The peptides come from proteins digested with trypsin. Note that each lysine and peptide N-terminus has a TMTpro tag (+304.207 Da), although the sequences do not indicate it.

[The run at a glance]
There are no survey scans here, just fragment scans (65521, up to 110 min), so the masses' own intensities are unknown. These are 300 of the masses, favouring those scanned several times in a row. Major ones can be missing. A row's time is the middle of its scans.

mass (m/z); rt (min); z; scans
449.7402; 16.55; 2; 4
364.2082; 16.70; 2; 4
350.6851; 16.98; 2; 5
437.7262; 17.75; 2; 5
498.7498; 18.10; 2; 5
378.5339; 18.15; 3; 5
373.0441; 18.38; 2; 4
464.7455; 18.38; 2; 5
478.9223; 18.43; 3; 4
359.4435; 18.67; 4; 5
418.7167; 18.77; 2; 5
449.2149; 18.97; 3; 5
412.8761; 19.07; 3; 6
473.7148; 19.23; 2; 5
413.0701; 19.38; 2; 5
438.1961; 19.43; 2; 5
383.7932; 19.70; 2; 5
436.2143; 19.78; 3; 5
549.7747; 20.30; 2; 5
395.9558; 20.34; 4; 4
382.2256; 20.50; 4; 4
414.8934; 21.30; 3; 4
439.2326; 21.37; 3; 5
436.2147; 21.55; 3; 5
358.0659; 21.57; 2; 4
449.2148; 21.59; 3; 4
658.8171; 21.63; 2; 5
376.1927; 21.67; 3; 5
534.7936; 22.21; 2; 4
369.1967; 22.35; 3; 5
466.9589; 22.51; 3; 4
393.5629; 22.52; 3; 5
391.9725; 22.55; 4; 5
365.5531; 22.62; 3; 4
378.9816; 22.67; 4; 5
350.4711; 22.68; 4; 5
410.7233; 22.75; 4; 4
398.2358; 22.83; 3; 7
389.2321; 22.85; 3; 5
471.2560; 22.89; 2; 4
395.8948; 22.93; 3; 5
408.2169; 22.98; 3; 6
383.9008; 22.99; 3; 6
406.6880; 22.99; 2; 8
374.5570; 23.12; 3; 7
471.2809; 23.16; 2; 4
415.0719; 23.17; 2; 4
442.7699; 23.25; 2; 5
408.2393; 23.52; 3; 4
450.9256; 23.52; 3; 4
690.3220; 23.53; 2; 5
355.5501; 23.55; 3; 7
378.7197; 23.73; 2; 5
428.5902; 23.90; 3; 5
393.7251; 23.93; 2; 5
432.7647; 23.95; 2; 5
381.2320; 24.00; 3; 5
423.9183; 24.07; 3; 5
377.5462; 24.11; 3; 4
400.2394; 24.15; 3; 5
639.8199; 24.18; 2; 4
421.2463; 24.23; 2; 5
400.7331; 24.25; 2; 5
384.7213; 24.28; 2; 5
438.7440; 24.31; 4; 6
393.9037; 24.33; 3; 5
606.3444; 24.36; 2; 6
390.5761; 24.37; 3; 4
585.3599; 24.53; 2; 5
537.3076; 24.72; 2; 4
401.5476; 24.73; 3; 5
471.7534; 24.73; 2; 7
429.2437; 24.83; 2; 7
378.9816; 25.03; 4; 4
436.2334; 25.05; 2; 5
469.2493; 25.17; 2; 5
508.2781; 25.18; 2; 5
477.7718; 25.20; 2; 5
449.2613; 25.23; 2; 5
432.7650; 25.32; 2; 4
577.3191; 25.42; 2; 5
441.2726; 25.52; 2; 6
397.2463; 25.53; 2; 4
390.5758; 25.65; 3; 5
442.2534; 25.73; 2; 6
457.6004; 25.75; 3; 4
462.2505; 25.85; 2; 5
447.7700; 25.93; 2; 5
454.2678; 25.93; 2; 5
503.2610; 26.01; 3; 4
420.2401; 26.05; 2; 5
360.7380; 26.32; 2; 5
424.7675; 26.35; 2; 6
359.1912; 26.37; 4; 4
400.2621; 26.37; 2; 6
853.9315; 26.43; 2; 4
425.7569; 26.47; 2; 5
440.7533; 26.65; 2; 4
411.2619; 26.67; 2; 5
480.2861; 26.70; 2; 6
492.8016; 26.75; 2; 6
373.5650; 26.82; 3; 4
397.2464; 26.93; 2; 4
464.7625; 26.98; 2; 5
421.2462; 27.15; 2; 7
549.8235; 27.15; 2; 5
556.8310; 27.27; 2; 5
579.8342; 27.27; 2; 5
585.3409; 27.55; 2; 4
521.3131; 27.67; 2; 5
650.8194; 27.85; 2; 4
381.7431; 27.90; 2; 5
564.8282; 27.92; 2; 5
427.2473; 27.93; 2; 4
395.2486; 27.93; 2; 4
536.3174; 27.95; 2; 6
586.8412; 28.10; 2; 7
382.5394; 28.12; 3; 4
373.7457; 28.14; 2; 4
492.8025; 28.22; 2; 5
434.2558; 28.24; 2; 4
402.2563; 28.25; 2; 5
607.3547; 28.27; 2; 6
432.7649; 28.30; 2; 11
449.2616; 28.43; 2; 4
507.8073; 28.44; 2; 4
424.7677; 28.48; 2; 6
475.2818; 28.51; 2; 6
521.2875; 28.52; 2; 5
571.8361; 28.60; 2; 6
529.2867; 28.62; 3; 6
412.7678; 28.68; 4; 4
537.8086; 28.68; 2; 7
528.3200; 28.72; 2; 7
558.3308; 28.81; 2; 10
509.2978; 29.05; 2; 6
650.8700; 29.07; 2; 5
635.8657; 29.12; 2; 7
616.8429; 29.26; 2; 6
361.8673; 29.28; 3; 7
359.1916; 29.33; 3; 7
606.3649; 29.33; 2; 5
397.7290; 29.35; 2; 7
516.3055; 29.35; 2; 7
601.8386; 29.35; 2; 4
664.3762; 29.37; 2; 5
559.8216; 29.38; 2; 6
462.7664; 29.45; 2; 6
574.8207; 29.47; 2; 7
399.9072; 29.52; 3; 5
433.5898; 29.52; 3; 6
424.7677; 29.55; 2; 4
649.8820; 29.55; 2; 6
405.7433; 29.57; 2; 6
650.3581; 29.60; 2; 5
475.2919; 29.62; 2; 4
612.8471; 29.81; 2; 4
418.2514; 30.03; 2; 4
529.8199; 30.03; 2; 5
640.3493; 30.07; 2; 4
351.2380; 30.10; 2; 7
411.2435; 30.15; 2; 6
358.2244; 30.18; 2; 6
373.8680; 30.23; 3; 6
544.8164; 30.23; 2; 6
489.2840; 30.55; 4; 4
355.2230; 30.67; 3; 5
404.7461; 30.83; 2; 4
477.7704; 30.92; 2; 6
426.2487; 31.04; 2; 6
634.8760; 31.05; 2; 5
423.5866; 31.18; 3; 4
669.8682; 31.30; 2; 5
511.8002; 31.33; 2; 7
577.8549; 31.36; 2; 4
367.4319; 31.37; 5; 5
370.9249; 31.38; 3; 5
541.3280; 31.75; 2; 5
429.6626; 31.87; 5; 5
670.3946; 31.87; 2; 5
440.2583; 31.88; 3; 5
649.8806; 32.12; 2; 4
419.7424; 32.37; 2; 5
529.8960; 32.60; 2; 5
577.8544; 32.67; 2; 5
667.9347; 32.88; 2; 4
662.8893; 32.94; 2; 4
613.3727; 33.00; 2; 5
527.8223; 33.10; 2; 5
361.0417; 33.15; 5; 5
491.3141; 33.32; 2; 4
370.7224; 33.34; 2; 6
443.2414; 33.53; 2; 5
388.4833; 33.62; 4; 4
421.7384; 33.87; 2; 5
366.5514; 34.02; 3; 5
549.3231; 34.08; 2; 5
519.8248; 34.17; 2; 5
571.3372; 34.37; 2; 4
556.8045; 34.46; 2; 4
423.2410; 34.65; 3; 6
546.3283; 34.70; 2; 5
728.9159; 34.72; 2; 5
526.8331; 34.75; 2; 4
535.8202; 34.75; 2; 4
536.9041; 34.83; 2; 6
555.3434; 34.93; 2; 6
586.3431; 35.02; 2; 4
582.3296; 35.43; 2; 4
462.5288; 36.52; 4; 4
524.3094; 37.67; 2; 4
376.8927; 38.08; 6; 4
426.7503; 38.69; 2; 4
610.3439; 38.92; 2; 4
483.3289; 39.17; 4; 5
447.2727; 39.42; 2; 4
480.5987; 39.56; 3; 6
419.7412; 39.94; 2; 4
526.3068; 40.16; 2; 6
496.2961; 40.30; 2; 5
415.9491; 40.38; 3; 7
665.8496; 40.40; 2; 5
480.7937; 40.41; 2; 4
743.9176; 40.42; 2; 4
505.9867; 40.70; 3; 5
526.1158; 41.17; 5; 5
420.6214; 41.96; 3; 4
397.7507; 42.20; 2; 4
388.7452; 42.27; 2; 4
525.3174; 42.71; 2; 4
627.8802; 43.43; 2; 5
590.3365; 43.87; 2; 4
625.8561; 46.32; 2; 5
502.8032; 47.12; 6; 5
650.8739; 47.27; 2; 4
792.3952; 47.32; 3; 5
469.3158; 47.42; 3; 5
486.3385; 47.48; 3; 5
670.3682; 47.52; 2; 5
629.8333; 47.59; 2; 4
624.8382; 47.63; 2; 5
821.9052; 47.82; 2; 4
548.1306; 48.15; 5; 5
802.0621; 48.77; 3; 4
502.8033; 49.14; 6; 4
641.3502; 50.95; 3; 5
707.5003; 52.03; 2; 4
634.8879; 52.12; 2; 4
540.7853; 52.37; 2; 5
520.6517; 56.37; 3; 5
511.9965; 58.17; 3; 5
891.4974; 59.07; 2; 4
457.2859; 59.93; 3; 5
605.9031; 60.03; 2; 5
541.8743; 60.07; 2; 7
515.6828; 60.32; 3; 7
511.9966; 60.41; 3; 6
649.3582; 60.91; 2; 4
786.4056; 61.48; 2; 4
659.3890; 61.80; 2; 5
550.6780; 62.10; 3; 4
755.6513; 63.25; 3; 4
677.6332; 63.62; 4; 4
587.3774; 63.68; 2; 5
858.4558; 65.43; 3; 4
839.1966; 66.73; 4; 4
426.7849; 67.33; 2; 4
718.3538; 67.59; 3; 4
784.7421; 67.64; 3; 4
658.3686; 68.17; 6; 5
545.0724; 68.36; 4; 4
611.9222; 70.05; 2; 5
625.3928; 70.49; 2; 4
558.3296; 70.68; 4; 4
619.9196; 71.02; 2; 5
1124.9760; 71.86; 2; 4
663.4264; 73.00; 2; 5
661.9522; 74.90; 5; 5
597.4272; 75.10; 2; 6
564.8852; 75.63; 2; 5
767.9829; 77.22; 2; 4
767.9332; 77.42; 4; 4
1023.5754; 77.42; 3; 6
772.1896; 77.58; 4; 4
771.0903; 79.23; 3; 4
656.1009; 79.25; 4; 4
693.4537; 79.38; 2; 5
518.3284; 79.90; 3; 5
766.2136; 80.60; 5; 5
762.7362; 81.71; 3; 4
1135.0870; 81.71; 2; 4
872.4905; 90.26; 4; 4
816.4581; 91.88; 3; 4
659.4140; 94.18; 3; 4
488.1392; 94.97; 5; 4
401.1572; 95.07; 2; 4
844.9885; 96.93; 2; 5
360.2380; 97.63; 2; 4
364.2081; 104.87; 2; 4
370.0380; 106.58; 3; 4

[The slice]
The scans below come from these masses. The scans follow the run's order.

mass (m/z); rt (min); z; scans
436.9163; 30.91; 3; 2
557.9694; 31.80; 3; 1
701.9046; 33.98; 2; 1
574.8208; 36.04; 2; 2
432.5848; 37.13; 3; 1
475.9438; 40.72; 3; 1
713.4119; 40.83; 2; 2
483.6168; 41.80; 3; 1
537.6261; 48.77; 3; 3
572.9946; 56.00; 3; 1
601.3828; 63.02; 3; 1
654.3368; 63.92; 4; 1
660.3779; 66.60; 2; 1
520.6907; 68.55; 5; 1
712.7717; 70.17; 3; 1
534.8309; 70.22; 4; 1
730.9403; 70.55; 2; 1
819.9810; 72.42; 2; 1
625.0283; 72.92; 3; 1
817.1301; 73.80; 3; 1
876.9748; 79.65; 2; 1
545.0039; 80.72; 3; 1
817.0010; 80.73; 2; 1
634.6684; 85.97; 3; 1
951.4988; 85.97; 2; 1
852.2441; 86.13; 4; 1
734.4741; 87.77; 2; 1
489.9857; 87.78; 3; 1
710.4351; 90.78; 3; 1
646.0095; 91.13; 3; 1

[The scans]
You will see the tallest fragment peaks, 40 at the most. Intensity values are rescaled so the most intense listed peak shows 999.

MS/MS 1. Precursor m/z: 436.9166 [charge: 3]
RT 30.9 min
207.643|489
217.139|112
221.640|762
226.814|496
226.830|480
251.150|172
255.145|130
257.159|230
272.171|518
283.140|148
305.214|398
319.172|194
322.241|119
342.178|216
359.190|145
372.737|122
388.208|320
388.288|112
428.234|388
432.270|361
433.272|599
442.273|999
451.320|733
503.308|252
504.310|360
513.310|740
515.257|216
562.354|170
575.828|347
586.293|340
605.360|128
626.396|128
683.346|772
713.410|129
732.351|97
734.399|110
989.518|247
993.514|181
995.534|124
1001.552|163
Fragment ions:
b1: 442.273
y6: 683.346
b1^2: 221.640
b2: 513.310
y2: 272.171
cleaved tag: 305.214
y5: 586.293
b2^2: 257.159
y4: 515.257
y6^2: 342.178
int(PAN): 283.140
y2-NH3: 255.145
b3: 626.396
Putative IDs:
- HALPANEPR (0.99)

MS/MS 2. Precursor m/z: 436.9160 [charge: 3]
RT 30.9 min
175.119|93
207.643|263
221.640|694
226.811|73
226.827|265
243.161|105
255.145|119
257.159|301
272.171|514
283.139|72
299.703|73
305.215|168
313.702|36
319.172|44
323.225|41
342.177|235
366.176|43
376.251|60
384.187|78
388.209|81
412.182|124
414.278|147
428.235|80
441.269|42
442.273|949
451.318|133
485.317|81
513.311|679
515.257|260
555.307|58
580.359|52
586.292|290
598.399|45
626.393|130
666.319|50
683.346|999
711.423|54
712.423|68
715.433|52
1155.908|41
The same precursor as scan 1 and at about the same time. Shared peaks include that scan's b2, b2^2, b3, y2, y4, y5, y6 and y6^2.
Fragment ions:
y6: 683.346
b1: 442.273
b1^2: 221.640
b2: 513.311
y2: 272.171
b2^2: 257.159
y5: 586.292
y4: 515.257
y6^2: 342.177
cleaved tag: 305.215
a1: 414.278
b3: 626.393
int(PANE): 412.182
y2-NH3: 255.145
y1: 175.119
a2: 485.317
y3-NH3: 384.187
int(PAN): 283.139
y6-NH3: 666.319
a3: 598.399
b3^2: 313.702
Putative IDs:
- HALPANEPR (0.99)

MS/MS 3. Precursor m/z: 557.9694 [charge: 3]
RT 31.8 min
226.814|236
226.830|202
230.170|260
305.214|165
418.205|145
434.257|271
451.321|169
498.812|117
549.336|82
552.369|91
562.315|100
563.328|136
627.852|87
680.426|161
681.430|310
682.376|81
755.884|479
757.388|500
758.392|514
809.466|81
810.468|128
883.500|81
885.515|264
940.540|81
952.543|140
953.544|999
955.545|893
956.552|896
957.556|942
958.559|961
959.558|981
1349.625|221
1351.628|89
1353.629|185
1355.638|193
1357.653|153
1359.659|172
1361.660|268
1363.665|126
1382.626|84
Fragment ions:
cleaved tag: 305.214
y3: 418.205
b4^2: 563.328
b3^2: 498.812
b5^2: 627.852
Putative IDs:
- QKMEENER (0.35)

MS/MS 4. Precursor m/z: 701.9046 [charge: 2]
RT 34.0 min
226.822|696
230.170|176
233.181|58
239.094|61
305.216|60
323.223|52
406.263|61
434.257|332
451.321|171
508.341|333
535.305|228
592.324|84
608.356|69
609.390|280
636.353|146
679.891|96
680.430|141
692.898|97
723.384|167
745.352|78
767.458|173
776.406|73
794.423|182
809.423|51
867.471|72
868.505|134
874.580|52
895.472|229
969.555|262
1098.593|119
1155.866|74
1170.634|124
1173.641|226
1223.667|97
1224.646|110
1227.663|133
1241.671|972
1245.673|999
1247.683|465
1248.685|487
Fragment ions:
y2: 508.341
b1: 434.257
y3: 609.390
y7: 969.555
b6: 895.472
b2: 535.305
b5: 794.423
y5: 767.458
y1: 451.321
b4: 723.384
b3: 636.353
y4: 680.430
y6: 868.505
prec-H2O^2: 692.898
b5-H2O: 776.406
a6: 867.471
a3: 608.356
a1: 406.263
cleaved tag: 305.216
Putative IDs:
- ETTSATGK (0.99)

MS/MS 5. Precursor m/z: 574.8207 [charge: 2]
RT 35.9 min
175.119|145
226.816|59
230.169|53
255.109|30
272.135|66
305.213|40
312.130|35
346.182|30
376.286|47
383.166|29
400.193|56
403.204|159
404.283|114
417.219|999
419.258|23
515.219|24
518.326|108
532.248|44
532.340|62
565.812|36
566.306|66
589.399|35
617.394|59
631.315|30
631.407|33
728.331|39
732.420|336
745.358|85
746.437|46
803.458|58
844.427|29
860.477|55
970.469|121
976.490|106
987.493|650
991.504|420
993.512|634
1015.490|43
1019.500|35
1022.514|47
Fragment ions:
y4: 417.219
b4: 732.420
y1: 175.119
b1: 404.283
b2: 518.326
y7: 745.358
y2-NH3: 272.135
prec-NH3^2: 566.306
b3: 617.394
b5: 803.458
y4-NH3: 400.193
b6: 860.477
a1: 376.286
y5: 532.248
cleaved tag: 305.213
y7-NH3: 728.331
prec-H2O^2: 565.812
a3: 589.399
y6: 631.315
y3: 346.182
y5-NH3: 515.219
Putative IDs:
- VNVDAGNR (0.99)

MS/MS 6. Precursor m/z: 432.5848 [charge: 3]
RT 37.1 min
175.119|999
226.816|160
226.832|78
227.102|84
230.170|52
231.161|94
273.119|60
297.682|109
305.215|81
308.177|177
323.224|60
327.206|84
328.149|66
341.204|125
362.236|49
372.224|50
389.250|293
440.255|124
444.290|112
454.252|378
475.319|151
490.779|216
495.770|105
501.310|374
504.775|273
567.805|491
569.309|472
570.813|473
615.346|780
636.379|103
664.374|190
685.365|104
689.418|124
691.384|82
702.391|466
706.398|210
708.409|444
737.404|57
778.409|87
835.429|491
Fragment ions:
y1: 175.119
y5: 615.346
y7: 835.429
b5^2: 454.252
b2-NH3: 501.310
y3: 389.250
b6^2: 504.775
b3-NH3: 664.374
y5^2: 308.177
b3^2: 341.204
b6-H2O^2: 495.770
b1^2: 231.161
y6: 778.409
int(PE): 227.102
cleaved tag: 305.215
int(PET): 328.149
y3-NH3: 372.224
Putative IDs:
- RGYPETLR (0.99)

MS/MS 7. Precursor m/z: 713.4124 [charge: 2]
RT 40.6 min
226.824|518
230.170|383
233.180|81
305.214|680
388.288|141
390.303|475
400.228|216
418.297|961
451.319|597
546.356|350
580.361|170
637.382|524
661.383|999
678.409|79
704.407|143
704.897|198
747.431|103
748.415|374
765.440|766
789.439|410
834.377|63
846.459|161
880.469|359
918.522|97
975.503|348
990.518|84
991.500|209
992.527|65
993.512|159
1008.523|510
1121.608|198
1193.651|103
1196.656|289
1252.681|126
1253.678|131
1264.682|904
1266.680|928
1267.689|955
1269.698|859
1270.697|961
Fragment ions:
b3: 661.383
b1: 418.297
y4: 765.440
cleaved tag: 305.214
y1: 451.319
y3: 637.382
y6: 1008.523
a1: 390.303
b4: 789.439
y4-NH3: 748.415
y5: 880.469
b2: 546.356
b6: 975.503
y6-NH3: 991.500
prec-NH3^2: 704.897
y2: 580.361
b5: 846.459
prec-H2O^2: 704.407
y4-H2O: 747.431
y6-H2O: 990.518
Putative IDs:
- IQDQGEK (0.99)

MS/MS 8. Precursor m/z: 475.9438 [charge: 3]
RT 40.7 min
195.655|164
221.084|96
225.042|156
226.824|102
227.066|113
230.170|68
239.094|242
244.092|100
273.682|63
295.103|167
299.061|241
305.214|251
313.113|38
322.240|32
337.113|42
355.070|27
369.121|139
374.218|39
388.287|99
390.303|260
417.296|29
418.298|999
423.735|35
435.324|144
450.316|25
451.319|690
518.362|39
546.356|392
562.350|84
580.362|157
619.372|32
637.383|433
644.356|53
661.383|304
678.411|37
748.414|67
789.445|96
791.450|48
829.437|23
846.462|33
Same neutral mass as scan 7, in a different charge state and at about the same time. Recurring here: scan 7's b1, b2, b3, b4, b5, y1, y2 and y3.
Fragment ions:
b1: 418.298
y1: 451.319
y3: 637.383
b2: 546.356
b3: 661.383
a1: 390.303
cleaved tag: 305.214
y2: 580.362
int(QD): 244.092
b4: 789.445
y2-H2O: 562.350
y4-NH3: 748.414
b3-NH3: 644.356
y4-H2O^2: 374.218
a2: 518.362
b5: 846.462
y3-H2O: 619.372
b5-NH3: 829.437
Putative IDs:
- IQDQGEK (0.99)

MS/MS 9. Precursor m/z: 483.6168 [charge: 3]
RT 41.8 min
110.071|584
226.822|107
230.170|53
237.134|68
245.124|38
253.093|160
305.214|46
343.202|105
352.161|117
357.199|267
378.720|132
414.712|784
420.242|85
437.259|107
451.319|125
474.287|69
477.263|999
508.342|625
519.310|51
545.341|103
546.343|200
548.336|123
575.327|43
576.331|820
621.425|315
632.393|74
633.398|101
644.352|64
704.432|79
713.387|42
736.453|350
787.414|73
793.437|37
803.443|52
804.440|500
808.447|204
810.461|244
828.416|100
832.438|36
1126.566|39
Fragment ions:
b2: 477.263
b3: 576.331
b5^2: 414.712
y2: 508.342
imm(H): 110.071
y4: 736.453
y3: 621.425
b4^2: 357.199
int(HD): 253.093
y1: 451.319
a3: 548.336
int(DVH): 352.161
y5^2: 437.259
b5: 828.416
int(VH): 237.134
cleaved tag: 305.214
b4: 713.387
Putative IDs:
- GDVHDIGK (0.99)

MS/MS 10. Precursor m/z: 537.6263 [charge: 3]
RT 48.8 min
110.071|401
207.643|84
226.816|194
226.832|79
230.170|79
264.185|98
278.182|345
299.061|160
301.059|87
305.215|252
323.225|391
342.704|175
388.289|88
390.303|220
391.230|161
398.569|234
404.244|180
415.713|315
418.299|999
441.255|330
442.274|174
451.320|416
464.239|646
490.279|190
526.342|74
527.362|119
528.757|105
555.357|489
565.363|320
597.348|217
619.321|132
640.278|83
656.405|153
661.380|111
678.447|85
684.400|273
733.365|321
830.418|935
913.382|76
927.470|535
Fragment ions:
b1: 418.299
y7: 830.418
y8^2: 464.239
y8: 927.470
b2: 555.357
imm(H): 110.071
b2^2: 278.182
y6: 733.365
y7^2: 415.713
b3: 684.400
cleaved tag: 305.215
a1: 390.303
y4: 490.279
b3^2: 342.704
b4^2: 391.230
a3: 656.405
y5: 619.321
a2: 527.362
y9^2: 528.757
int(PPNEMA): 640.278
Putative IDs:
- IHEPPNEMAIR (0.99)

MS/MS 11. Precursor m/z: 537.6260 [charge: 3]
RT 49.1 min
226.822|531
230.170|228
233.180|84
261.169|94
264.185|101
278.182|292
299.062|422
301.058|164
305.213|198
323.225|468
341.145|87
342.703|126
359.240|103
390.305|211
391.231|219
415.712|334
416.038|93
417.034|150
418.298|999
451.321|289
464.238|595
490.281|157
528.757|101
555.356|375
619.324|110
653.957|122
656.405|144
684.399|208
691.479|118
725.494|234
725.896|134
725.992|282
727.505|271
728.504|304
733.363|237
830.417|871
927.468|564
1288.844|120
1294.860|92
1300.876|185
The same precursor as scan 10 and at about the same time. Shared peaks include that scan's y4, y5, y6, y7, y7^2, y8, y8^2 and y9^2.
Fragment ions:
b1: 418.298
y7: 830.417
y8^2: 464.238
y8: 927.468
b2: 555.356
y7^2: 415.712
b2^2: 278.182
y6: 733.363
b4^2: 391.231
a1: 390.305
b3: 684.399
cleaved tag: 305.213
y4: 490.281
a3: 656.405
b3^2: 342.703
y5: 619.324
y3: 359.240
y9^2: 528.757
int(PNE): 341.145
Putative IDs:
- IHEPPNEMAIR (0.99)

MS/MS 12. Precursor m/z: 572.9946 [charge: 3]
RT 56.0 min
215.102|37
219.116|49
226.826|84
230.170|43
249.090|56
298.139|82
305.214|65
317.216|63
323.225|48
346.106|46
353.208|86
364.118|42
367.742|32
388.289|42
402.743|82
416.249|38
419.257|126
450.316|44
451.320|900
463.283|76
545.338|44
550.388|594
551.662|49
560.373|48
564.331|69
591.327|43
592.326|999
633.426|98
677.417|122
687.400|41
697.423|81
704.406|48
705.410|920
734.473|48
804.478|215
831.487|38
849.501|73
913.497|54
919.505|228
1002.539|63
Fragment ions:
b3: 592.326
b4: 705.410
y1: 451.320
y2: 550.388
b6: 919.505
b5: 804.478
a4: 677.417
y3-CH4SO: 633.426
y3: 697.423
b2: 463.283
y5-CH4SO: 849.501
a3: 564.331
cleaved tag: 305.214
b7-H2O: 1002.539
int(TM(+15.99)): 249.090
y5: 913.497
prec-CH4SO^3: 551.662
y4-CH4SO: 734.473
int(DTM(+15.99)-H2O): 346.106
int(DTM(+15.99)): 364.118
b4-H2O: 687.400
int(VD): 215.102
Putative IDs:
- GTEIVDTM(+15.99)VK (0.99)

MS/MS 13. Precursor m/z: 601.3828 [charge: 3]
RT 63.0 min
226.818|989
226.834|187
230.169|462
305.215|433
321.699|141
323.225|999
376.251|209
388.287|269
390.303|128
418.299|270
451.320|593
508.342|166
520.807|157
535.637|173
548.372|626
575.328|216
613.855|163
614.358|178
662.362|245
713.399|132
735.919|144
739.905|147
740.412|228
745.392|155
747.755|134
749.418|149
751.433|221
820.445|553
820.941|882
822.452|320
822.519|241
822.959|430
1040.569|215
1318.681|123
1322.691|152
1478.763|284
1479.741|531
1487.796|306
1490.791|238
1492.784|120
Fragment ions:
y2: 548.372
y1: 451.320
cleaved tag: 305.215
b1: 418.299
b4: 751.433
a1: 390.303
Putative IDs:
- LFADKAPK (0.90)

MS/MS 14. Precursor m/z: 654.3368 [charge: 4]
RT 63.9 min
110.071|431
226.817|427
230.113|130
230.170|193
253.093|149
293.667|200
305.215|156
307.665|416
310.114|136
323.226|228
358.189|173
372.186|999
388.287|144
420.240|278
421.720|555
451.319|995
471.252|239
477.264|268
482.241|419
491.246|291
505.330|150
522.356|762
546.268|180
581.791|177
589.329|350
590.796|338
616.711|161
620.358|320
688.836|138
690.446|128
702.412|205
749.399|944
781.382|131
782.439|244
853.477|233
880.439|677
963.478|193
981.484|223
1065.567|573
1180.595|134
Fragment ions:
b4^2: 372.186
y9: 1065.567
b5^2: 421.720
imm(H): 110.071
b3^2: 307.665
y5: 589.329
y10^2: 590.796
b1: 420.240
b2: 477.264
b6^2: 471.252
y6: 702.412
y10-H2O^2: 581.791
cleaved tag: 305.215
int(GHD): 310.114
y10: 1180.595
Putative IDs:
- N(+0.98)GHEVVLWGHDPEHIATLER (0.98)

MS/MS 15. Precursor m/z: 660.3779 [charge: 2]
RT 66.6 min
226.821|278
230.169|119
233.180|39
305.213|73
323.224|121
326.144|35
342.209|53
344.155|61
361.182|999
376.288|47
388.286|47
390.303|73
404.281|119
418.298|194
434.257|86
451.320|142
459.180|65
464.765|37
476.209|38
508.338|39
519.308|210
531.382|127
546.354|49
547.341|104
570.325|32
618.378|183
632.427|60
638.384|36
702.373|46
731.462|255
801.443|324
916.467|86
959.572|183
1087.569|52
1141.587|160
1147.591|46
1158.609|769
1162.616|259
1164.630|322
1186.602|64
Fragment ions:
y3: 361.182
y7: 801.443
b4: 731.462
b2: 519.308
b3: 618.378
b6: 959.572
b1: 404.281
y8: 916.467
cleaved tag: 305.213
y4-NH3: 459.180
y3-NH3: 344.155
a1: 376.288
y6: 702.373
y4: 476.209
Putative IDs:
- VDVLIN(+0.98)GER (0.99)

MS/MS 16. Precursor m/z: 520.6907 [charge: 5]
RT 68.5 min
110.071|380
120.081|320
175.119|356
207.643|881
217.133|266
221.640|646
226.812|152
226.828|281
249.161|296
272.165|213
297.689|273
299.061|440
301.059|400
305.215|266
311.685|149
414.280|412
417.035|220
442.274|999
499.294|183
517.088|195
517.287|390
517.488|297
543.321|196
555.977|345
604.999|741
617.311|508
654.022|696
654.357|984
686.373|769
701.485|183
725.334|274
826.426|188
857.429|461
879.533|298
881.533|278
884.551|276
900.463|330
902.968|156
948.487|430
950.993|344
Fragment ions:
b1: 442.274
y12^3+i: 654.357
y13^3: 686.373
y11^3: 604.999
y12^3: 654.022
b1^2: 221.640
y9^2: 617.311
y6: 857.429
a1: 414.280
prec-NH3^5: 517.287
imm(H): 110.071
y1: 175.119
y10^3: 555.977
imm(F): 120.081
prec-NH3^5+i: 517.488
cleaved tag: 305.215
b2^2: 272.165
b2: 543.321
prec-H2O^5: 517.088
b3-H2O^2: 311.685
Putative IDs:
- HTPFFKGYRPQFYFR (0.99)

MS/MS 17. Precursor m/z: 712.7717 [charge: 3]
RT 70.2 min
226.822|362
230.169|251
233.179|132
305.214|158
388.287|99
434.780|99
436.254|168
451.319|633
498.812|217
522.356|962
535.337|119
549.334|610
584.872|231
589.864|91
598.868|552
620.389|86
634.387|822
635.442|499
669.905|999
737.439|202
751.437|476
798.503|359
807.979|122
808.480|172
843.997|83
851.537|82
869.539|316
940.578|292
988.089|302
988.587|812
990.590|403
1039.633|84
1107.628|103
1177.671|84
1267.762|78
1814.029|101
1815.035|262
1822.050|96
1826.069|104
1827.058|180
Fragment ions:
b7^2: 669.905
y2: 522.356
b6^2: 634.387
y1: 451.319
b4^2: 549.334
b5^2: 598.868
y3: 635.442
b8^2: 751.437
y4: 798.503
y5: 869.539
y6: 940.578
b3^2: 498.812
b9^2+i: 808.480
b1: 436.254
cleaved tag: 305.214
b9^2: 807.979
b2^2: 434.780
b5-H2O^2: 589.864
b2-NH3: 851.537
b6: 1267.762
Putative IDs:
- MKQTVAAYIAK (0.99)

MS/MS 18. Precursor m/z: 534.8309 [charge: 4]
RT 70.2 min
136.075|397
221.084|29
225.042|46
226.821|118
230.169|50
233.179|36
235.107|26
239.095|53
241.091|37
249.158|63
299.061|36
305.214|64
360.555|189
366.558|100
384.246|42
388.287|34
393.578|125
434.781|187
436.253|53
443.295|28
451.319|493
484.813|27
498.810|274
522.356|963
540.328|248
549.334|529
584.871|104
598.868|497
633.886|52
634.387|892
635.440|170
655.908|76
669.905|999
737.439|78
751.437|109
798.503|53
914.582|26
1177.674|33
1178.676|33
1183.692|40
The same neutral mass as scan 17, at another charge and at about the same time. The peaks in common include scan 17's b5^2, b6^2, b7^2, b8^2, y1, y2, y3 and y4.
Fragment ions:
b7^2: 669.905
y2: 522.356
b6^2: 634.387
b4^2: 549.334
b5^2: 598.868
y1: 451.319
imm(Y): 136.075
b3^2: 498.810
b4-H2O^2: 540.328
b2^2: 434.781
y3: 635.440
b8^2: 751.437
cleaved tag: 305.214
b1: 436.253
y4: 798.503
int(AY): 235.107
Putative IDs:
- MKQTVAAYIAK (0.99)

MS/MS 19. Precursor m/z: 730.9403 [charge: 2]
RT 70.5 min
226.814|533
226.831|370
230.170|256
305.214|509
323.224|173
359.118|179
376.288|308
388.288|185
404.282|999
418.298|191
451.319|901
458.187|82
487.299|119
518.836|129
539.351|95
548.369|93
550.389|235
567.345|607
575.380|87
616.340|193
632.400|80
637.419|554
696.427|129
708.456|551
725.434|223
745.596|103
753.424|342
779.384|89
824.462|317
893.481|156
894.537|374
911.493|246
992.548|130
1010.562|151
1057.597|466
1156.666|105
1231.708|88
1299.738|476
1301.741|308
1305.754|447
Fragment ions:
b1: 404.282
y1: 451.319
b2: 567.345
y3: 637.419
y4: 708.456
cleaved tag: 305.214
y6: 1057.597
y5: 894.537
b3: 753.424
b4: 824.462
a1: 376.288
b5: 911.493
y2: 550.389
a3: 725.434
b5-H2O: 893.481
b6: 1010.562
b6-H2O: 992.548
a2: 539.351
Putative IDs:
- VYWASVK (0.99)

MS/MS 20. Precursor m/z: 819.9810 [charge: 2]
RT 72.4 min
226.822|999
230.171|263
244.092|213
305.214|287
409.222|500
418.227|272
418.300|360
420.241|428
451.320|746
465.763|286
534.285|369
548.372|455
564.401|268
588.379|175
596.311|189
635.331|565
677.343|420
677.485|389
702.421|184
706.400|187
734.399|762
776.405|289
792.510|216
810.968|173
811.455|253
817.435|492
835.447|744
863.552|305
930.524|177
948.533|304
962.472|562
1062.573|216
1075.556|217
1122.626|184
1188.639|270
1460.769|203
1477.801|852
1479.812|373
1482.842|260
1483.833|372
Fragment ions:
y1: 451.320
b6: 962.472
b1: 420.241
b3: 677.343
y3: 677.485
y5: 863.552
b4: 776.405
cleaved tag: 305.214
b8: 1188.639
y2: 564.401
prec-NH3^2: 811.455
b7: 1075.556
y4: 792.510
prec-H2O^2: 810.968
Putative IDs:
- DQEVADLLK (0.99)

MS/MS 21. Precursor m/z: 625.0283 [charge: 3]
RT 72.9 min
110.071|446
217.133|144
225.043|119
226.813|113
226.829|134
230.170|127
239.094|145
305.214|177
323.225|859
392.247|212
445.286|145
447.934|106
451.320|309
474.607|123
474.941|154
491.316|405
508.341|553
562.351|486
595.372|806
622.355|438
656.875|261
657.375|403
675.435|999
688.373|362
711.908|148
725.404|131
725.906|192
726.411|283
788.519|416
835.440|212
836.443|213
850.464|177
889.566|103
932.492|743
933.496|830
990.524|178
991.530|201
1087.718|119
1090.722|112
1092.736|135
Fragment ions:
b4: 675.435
y3: 595.372
y2: 508.341
b3: 562.351
b5: 788.519
y2-NH3: 491.316
y1: 451.320
y4: 726.411
b1: 392.247
cleaved tag: 305.214
b6: 889.566
Putative IDs:
- SLGLLTGSNMSGK (0.99)

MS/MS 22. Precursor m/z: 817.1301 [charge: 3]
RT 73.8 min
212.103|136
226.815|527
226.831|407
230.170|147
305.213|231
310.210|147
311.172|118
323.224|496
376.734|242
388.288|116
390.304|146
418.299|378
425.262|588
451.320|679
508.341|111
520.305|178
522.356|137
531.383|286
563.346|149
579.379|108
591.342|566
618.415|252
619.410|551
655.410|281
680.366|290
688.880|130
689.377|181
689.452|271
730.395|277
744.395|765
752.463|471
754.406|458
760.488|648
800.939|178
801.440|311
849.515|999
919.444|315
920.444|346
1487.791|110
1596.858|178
Fragment ions: -
Putative IDs: not identified

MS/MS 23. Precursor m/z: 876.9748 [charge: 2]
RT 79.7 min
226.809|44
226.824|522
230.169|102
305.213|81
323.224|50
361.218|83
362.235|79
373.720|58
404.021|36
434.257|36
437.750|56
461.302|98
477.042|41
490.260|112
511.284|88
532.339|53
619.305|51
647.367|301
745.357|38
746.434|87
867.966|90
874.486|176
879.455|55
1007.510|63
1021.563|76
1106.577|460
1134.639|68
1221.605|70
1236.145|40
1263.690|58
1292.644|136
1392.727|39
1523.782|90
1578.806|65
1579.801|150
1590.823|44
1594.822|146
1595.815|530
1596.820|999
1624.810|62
Fragment ions:
y9: 1106.577
b4: 647.367
b6: 874.486
y11: 1292.644
y4: 490.260
b2: 461.302
prec-H2O^2: 867.966
b5: 746.434
y3: 361.218
cleaved tag: 305.213
b1: 362.235
b7: 1021.563
y10: 1221.605
b8: 1134.639
y8: 1007.510
b9: 1263.690
y7: 879.455
b3: 532.339
y5: 619.305
b10: 1392.727
Putative IDs:
- GVADVQFLEEVSR (0.99)

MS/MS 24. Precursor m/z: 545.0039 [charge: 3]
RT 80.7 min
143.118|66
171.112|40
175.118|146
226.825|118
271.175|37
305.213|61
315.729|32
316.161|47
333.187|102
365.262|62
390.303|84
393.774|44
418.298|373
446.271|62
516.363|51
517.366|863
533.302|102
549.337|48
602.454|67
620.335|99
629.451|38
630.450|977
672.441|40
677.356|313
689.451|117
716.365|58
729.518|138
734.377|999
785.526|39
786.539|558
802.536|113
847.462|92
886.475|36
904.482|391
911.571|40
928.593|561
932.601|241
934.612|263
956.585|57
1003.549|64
Fragment ions:
y8: 734.377
b3: 630.450
b2: 517.366
b5: 786.539
y10: 904.482
b1: 418.298
y7: 677.356
y1: 175.118
b4: 729.518
y5: 533.302
y3: 333.187
y6: 620.335
y9: 847.462
a1: 390.303
a3: 602.454
int(GL-CO): 143.118
y11: 1003.549
y4: 446.271
cleaved tag: 305.213
y8-H2O: 716.365
y3-NH3: 316.161
int(GL): 171.112
y10-H2O: 886.475
Putative IDs:
- IVIVGLGGSSLGTR (0.99)

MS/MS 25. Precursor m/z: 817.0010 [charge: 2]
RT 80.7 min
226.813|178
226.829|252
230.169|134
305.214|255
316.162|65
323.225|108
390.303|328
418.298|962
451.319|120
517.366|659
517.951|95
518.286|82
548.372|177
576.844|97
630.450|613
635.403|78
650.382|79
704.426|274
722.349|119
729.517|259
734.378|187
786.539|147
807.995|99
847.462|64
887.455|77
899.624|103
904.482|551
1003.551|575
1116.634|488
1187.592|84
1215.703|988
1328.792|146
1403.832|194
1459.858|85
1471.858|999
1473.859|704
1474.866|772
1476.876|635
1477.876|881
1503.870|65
Same neutral mass as scan 24, at another charge and at about the same time. Recurring here: scan 24's b2, b3, b4, b5, y8, y9, y10 and y11.
Fragment ions:
y13: 1215.703
b1: 418.298
b2: 517.366
b3: 630.450
y11: 1003.551
y10: 904.482
y12: 1116.634
a1: 390.303
b4: 729.517
cleaved tag: 305.214
y8: 734.378
b5: 786.539
b6: 899.624
prec-H2O^2: 807.995
y10-NH3: 887.455
y3-NH3: 316.162
y9: 847.462
Putative IDs:
- IVIVGLGGSSLGTR (0.90)

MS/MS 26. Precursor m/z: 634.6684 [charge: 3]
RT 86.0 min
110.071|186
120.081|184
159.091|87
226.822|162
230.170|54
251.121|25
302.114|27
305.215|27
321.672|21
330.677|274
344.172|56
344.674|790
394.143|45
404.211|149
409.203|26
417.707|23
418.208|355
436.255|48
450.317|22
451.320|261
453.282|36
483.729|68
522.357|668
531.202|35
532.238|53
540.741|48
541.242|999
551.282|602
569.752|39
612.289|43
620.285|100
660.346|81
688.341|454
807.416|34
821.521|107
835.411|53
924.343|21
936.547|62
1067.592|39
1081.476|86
Fragment ions:
b6^2: 541.242
b3^2: 344.674
y2: 522.357
b2: 551.282
b3: 688.341
b4^2: 418.208
y1: 451.320
imm(H): 110.071
imm(F): 120.081
y4: 821.521
imm(W): 159.091
b6: 1081.476
a3: 660.346
b5^2: 483.729
y5: 936.547
b6-H2O^2: 532.238
b4: 835.411
b1: 436.255
int(FMD): 394.143
y6: 1067.592
int(DHFM): 531.202
a4: 807.416
int(DW): 302.114
cleaved tag: 305.215
b4-H2O^2: 409.203
Putative IDs:
- MDHFMDWLAK (0.99)

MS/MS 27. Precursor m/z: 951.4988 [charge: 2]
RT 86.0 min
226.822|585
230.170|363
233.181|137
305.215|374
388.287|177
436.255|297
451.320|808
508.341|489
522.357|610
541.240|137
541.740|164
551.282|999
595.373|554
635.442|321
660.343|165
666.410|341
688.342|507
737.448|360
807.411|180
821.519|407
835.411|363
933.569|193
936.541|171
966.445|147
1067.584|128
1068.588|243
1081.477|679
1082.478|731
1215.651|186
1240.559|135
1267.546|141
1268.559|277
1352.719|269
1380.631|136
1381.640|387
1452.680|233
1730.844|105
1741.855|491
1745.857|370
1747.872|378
The same neutral mass as scan 26, in a different charge state and at about the same time. Shared peaks include that scan's b4, b6, b6^2, y1, y2, y4, y5 and y6.
Fragment ions:
b2: 551.282
y1: 451.320
b6+i: 1082.478
b6: 1081.477
y2: 522.357
b3: 688.342
y4: 821.519
cleaved tag: 305.215
b4: 835.411
y3: 635.442
b1: 436.255
a4: 807.411
y5: 936.541
a3: 660.343
b6^2+i: 541.740
b5: 966.445
b7: 1267.546
b6^2: 541.240
b8: 1380.631
y6: 1067.584
Putative IDs:
- MDHFMDWLAK (0.99)

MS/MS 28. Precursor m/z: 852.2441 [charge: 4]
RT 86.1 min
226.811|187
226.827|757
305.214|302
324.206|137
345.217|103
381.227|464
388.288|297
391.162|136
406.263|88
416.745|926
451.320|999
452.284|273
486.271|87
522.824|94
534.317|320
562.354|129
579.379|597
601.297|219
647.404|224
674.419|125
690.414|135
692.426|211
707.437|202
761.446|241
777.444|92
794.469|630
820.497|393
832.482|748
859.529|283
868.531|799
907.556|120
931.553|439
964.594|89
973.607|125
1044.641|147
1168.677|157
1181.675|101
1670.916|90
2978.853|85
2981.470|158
Fragment ions:
y1: 451.320
b11^2: 868.531
b5: 832.482
y4: 794.469
y2: 579.379
b6: 931.553
b2: 534.317
cleaved tag: 305.214
b11-H2O^2: 859.529
b4: 761.446
b3: 647.404
int(PIFQD): 601.297
int(GTTK): 692.426
y3: 707.437
b16^2: 1168.677
b7: 1044.641
int(FQD): 391.162
y3-NH3: 690.414
y2-NH3: 562.354
b13^2: 973.607
y5: 907.556
y15^2: 1181.675
y4-NH3: 777.444
y11: 1670.916
b13-H2O^2: 964.594
b1: 406.263
int(PIFQ): 486.271
Putative IDs:
- TQLNAVLGTTKPIFQDYLSQQK (0.99)

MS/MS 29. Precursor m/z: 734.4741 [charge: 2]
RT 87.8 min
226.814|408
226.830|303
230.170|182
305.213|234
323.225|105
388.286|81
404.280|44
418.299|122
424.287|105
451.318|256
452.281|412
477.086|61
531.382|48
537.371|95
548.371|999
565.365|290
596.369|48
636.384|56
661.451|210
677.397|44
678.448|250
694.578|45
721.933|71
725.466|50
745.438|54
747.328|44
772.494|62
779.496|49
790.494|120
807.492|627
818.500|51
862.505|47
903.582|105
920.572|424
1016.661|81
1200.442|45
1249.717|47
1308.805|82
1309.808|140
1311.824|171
Fragment ions:
y2: 548.371
b4: 807.492
b5: 920.572
b1: 452.281
b2: 565.365
y1: 451.318
b3: 678.448
cleaved tag: 305.213
y3: 661.451
y4: 790.494
y5: 903.582
a1: 424.287
a2: 537.371
y6: 1016.661
y4-H2O: 772.494
prec-H2O^2: 725.466
a4: 779.496
Putative IDs:
- FLLELPK (0.90)
- FLLEIPK (0.05)
The sequence fits with Ile and with Leu.

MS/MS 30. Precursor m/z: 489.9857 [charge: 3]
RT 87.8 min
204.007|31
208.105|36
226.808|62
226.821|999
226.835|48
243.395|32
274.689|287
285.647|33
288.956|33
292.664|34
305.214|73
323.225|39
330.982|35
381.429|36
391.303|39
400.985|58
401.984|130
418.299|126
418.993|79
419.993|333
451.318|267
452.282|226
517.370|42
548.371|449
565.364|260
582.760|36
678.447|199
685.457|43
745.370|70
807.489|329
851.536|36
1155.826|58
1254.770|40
Same neutral mass as scan 29, in a different charge state and at about the same time. Recurring here: that scan's b1, b2, b3, b4, y1 and y2.
Fragment ions:
y2: 548.371
b4: 807.489
y2^2: 274.689
y1: 451.318
b2: 565.364
b1: 452.282
b3: 678.447
cleaved tag: 305.214
Putative IDs:
- FLLELPK (0.90)
- FLLEIPK (0.05)
The sequence fits with Ile and with Leu.

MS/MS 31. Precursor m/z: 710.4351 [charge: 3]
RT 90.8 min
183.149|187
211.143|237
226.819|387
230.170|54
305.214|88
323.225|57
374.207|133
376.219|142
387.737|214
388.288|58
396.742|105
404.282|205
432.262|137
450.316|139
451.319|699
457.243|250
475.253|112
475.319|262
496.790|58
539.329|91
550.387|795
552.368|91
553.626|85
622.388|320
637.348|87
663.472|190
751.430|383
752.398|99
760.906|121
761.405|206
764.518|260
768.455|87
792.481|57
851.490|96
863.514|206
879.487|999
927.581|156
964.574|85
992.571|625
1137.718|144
Fragment ions:
b5: 879.487
y2: 550.387
y1: 451.319
b6: 992.571
b4: 751.430
b3: 622.388
b2: 475.319
y4: 764.518
int(IP): 211.143
y12^2: 863.514
b1: 404.282
y3: 663.472
int(IP-CO): 183.149
y5: 927.581
y7: 1137.718
int(PLY): 374.207
int(PLYT): 475.253
a5: 851.490
cleaved tag: 305.214
a6: 964.574
Putative IDs:
- VAFEQIPLYTLVK (0.50)
- VAFEQLPLYTLVK (0.50)
The sequence fits with Ile and with Leu.

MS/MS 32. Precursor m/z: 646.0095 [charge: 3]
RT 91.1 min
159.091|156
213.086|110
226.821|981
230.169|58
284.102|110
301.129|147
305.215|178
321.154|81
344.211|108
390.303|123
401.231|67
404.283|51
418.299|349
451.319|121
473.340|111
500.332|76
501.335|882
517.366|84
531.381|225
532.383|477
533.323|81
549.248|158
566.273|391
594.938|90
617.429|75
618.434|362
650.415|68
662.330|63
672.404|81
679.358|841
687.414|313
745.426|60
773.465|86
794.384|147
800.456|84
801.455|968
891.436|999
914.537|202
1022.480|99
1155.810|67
Fragment ions:
y7: 891.436
b4: 801.455
b2: 501.335
y5: 679.358
y4: 566.273
b3: 687.414
b5: 914.537
cleaved tag: 305.215
y4-NH3: 549.248
imm(W): 159.091
y6: 794.384
int(WN): 301.129
a2: 473.340
int(PD): 213.086
y8: 1022.480
a4: 773.465
y2-NH3: 321.154
y5-NH3: 662.330
Putative IDs:
- PVWNLMPDLPMYR (0.99)

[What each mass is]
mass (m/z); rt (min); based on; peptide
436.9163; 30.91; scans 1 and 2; HALPANEPR
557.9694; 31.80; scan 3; QKMEENER (only a guess)
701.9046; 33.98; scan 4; ETTSATGK
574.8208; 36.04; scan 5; VNVDAGNR
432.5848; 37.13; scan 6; RGYPETLR
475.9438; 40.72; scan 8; IQDQGEK
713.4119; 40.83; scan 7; IQDQGEK
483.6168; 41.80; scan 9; GDVHDIGK
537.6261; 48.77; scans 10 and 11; IHEPPNEMAIR
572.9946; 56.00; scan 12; GTEIVDTM(+15.99)VK
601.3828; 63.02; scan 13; LFADKAPK
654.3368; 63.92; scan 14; N(+0.98)GHEVVLWGHDPEHIATLER
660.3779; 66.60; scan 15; VDVLIN(+0.98)GER
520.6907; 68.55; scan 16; HTPFFKGYRPQFYFR
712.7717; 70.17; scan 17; MKQTVAAYIAK
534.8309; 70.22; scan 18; MKQTVAAYIAK
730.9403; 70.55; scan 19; VYWASVK
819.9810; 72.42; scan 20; DQEVADLLK
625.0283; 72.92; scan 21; SLGLLTGSNMSGK
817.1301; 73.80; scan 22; unknown
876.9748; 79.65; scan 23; GVADVQFLEEVSR
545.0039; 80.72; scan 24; IVIVGLGGSSLGTR
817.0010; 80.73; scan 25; IVIVGLGGSSLGTR
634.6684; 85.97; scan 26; MDHFMDWLAK
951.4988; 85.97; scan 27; MDHFMDWLAK
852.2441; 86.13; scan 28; TQLNAVLGTTKPIFQDYLSQQK
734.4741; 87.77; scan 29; FLLELPK
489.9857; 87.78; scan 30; FLLELPK
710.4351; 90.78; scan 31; VAFEQIPLYTLVK (I or L uncertain)
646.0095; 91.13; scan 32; PVWNLMPDLPMYR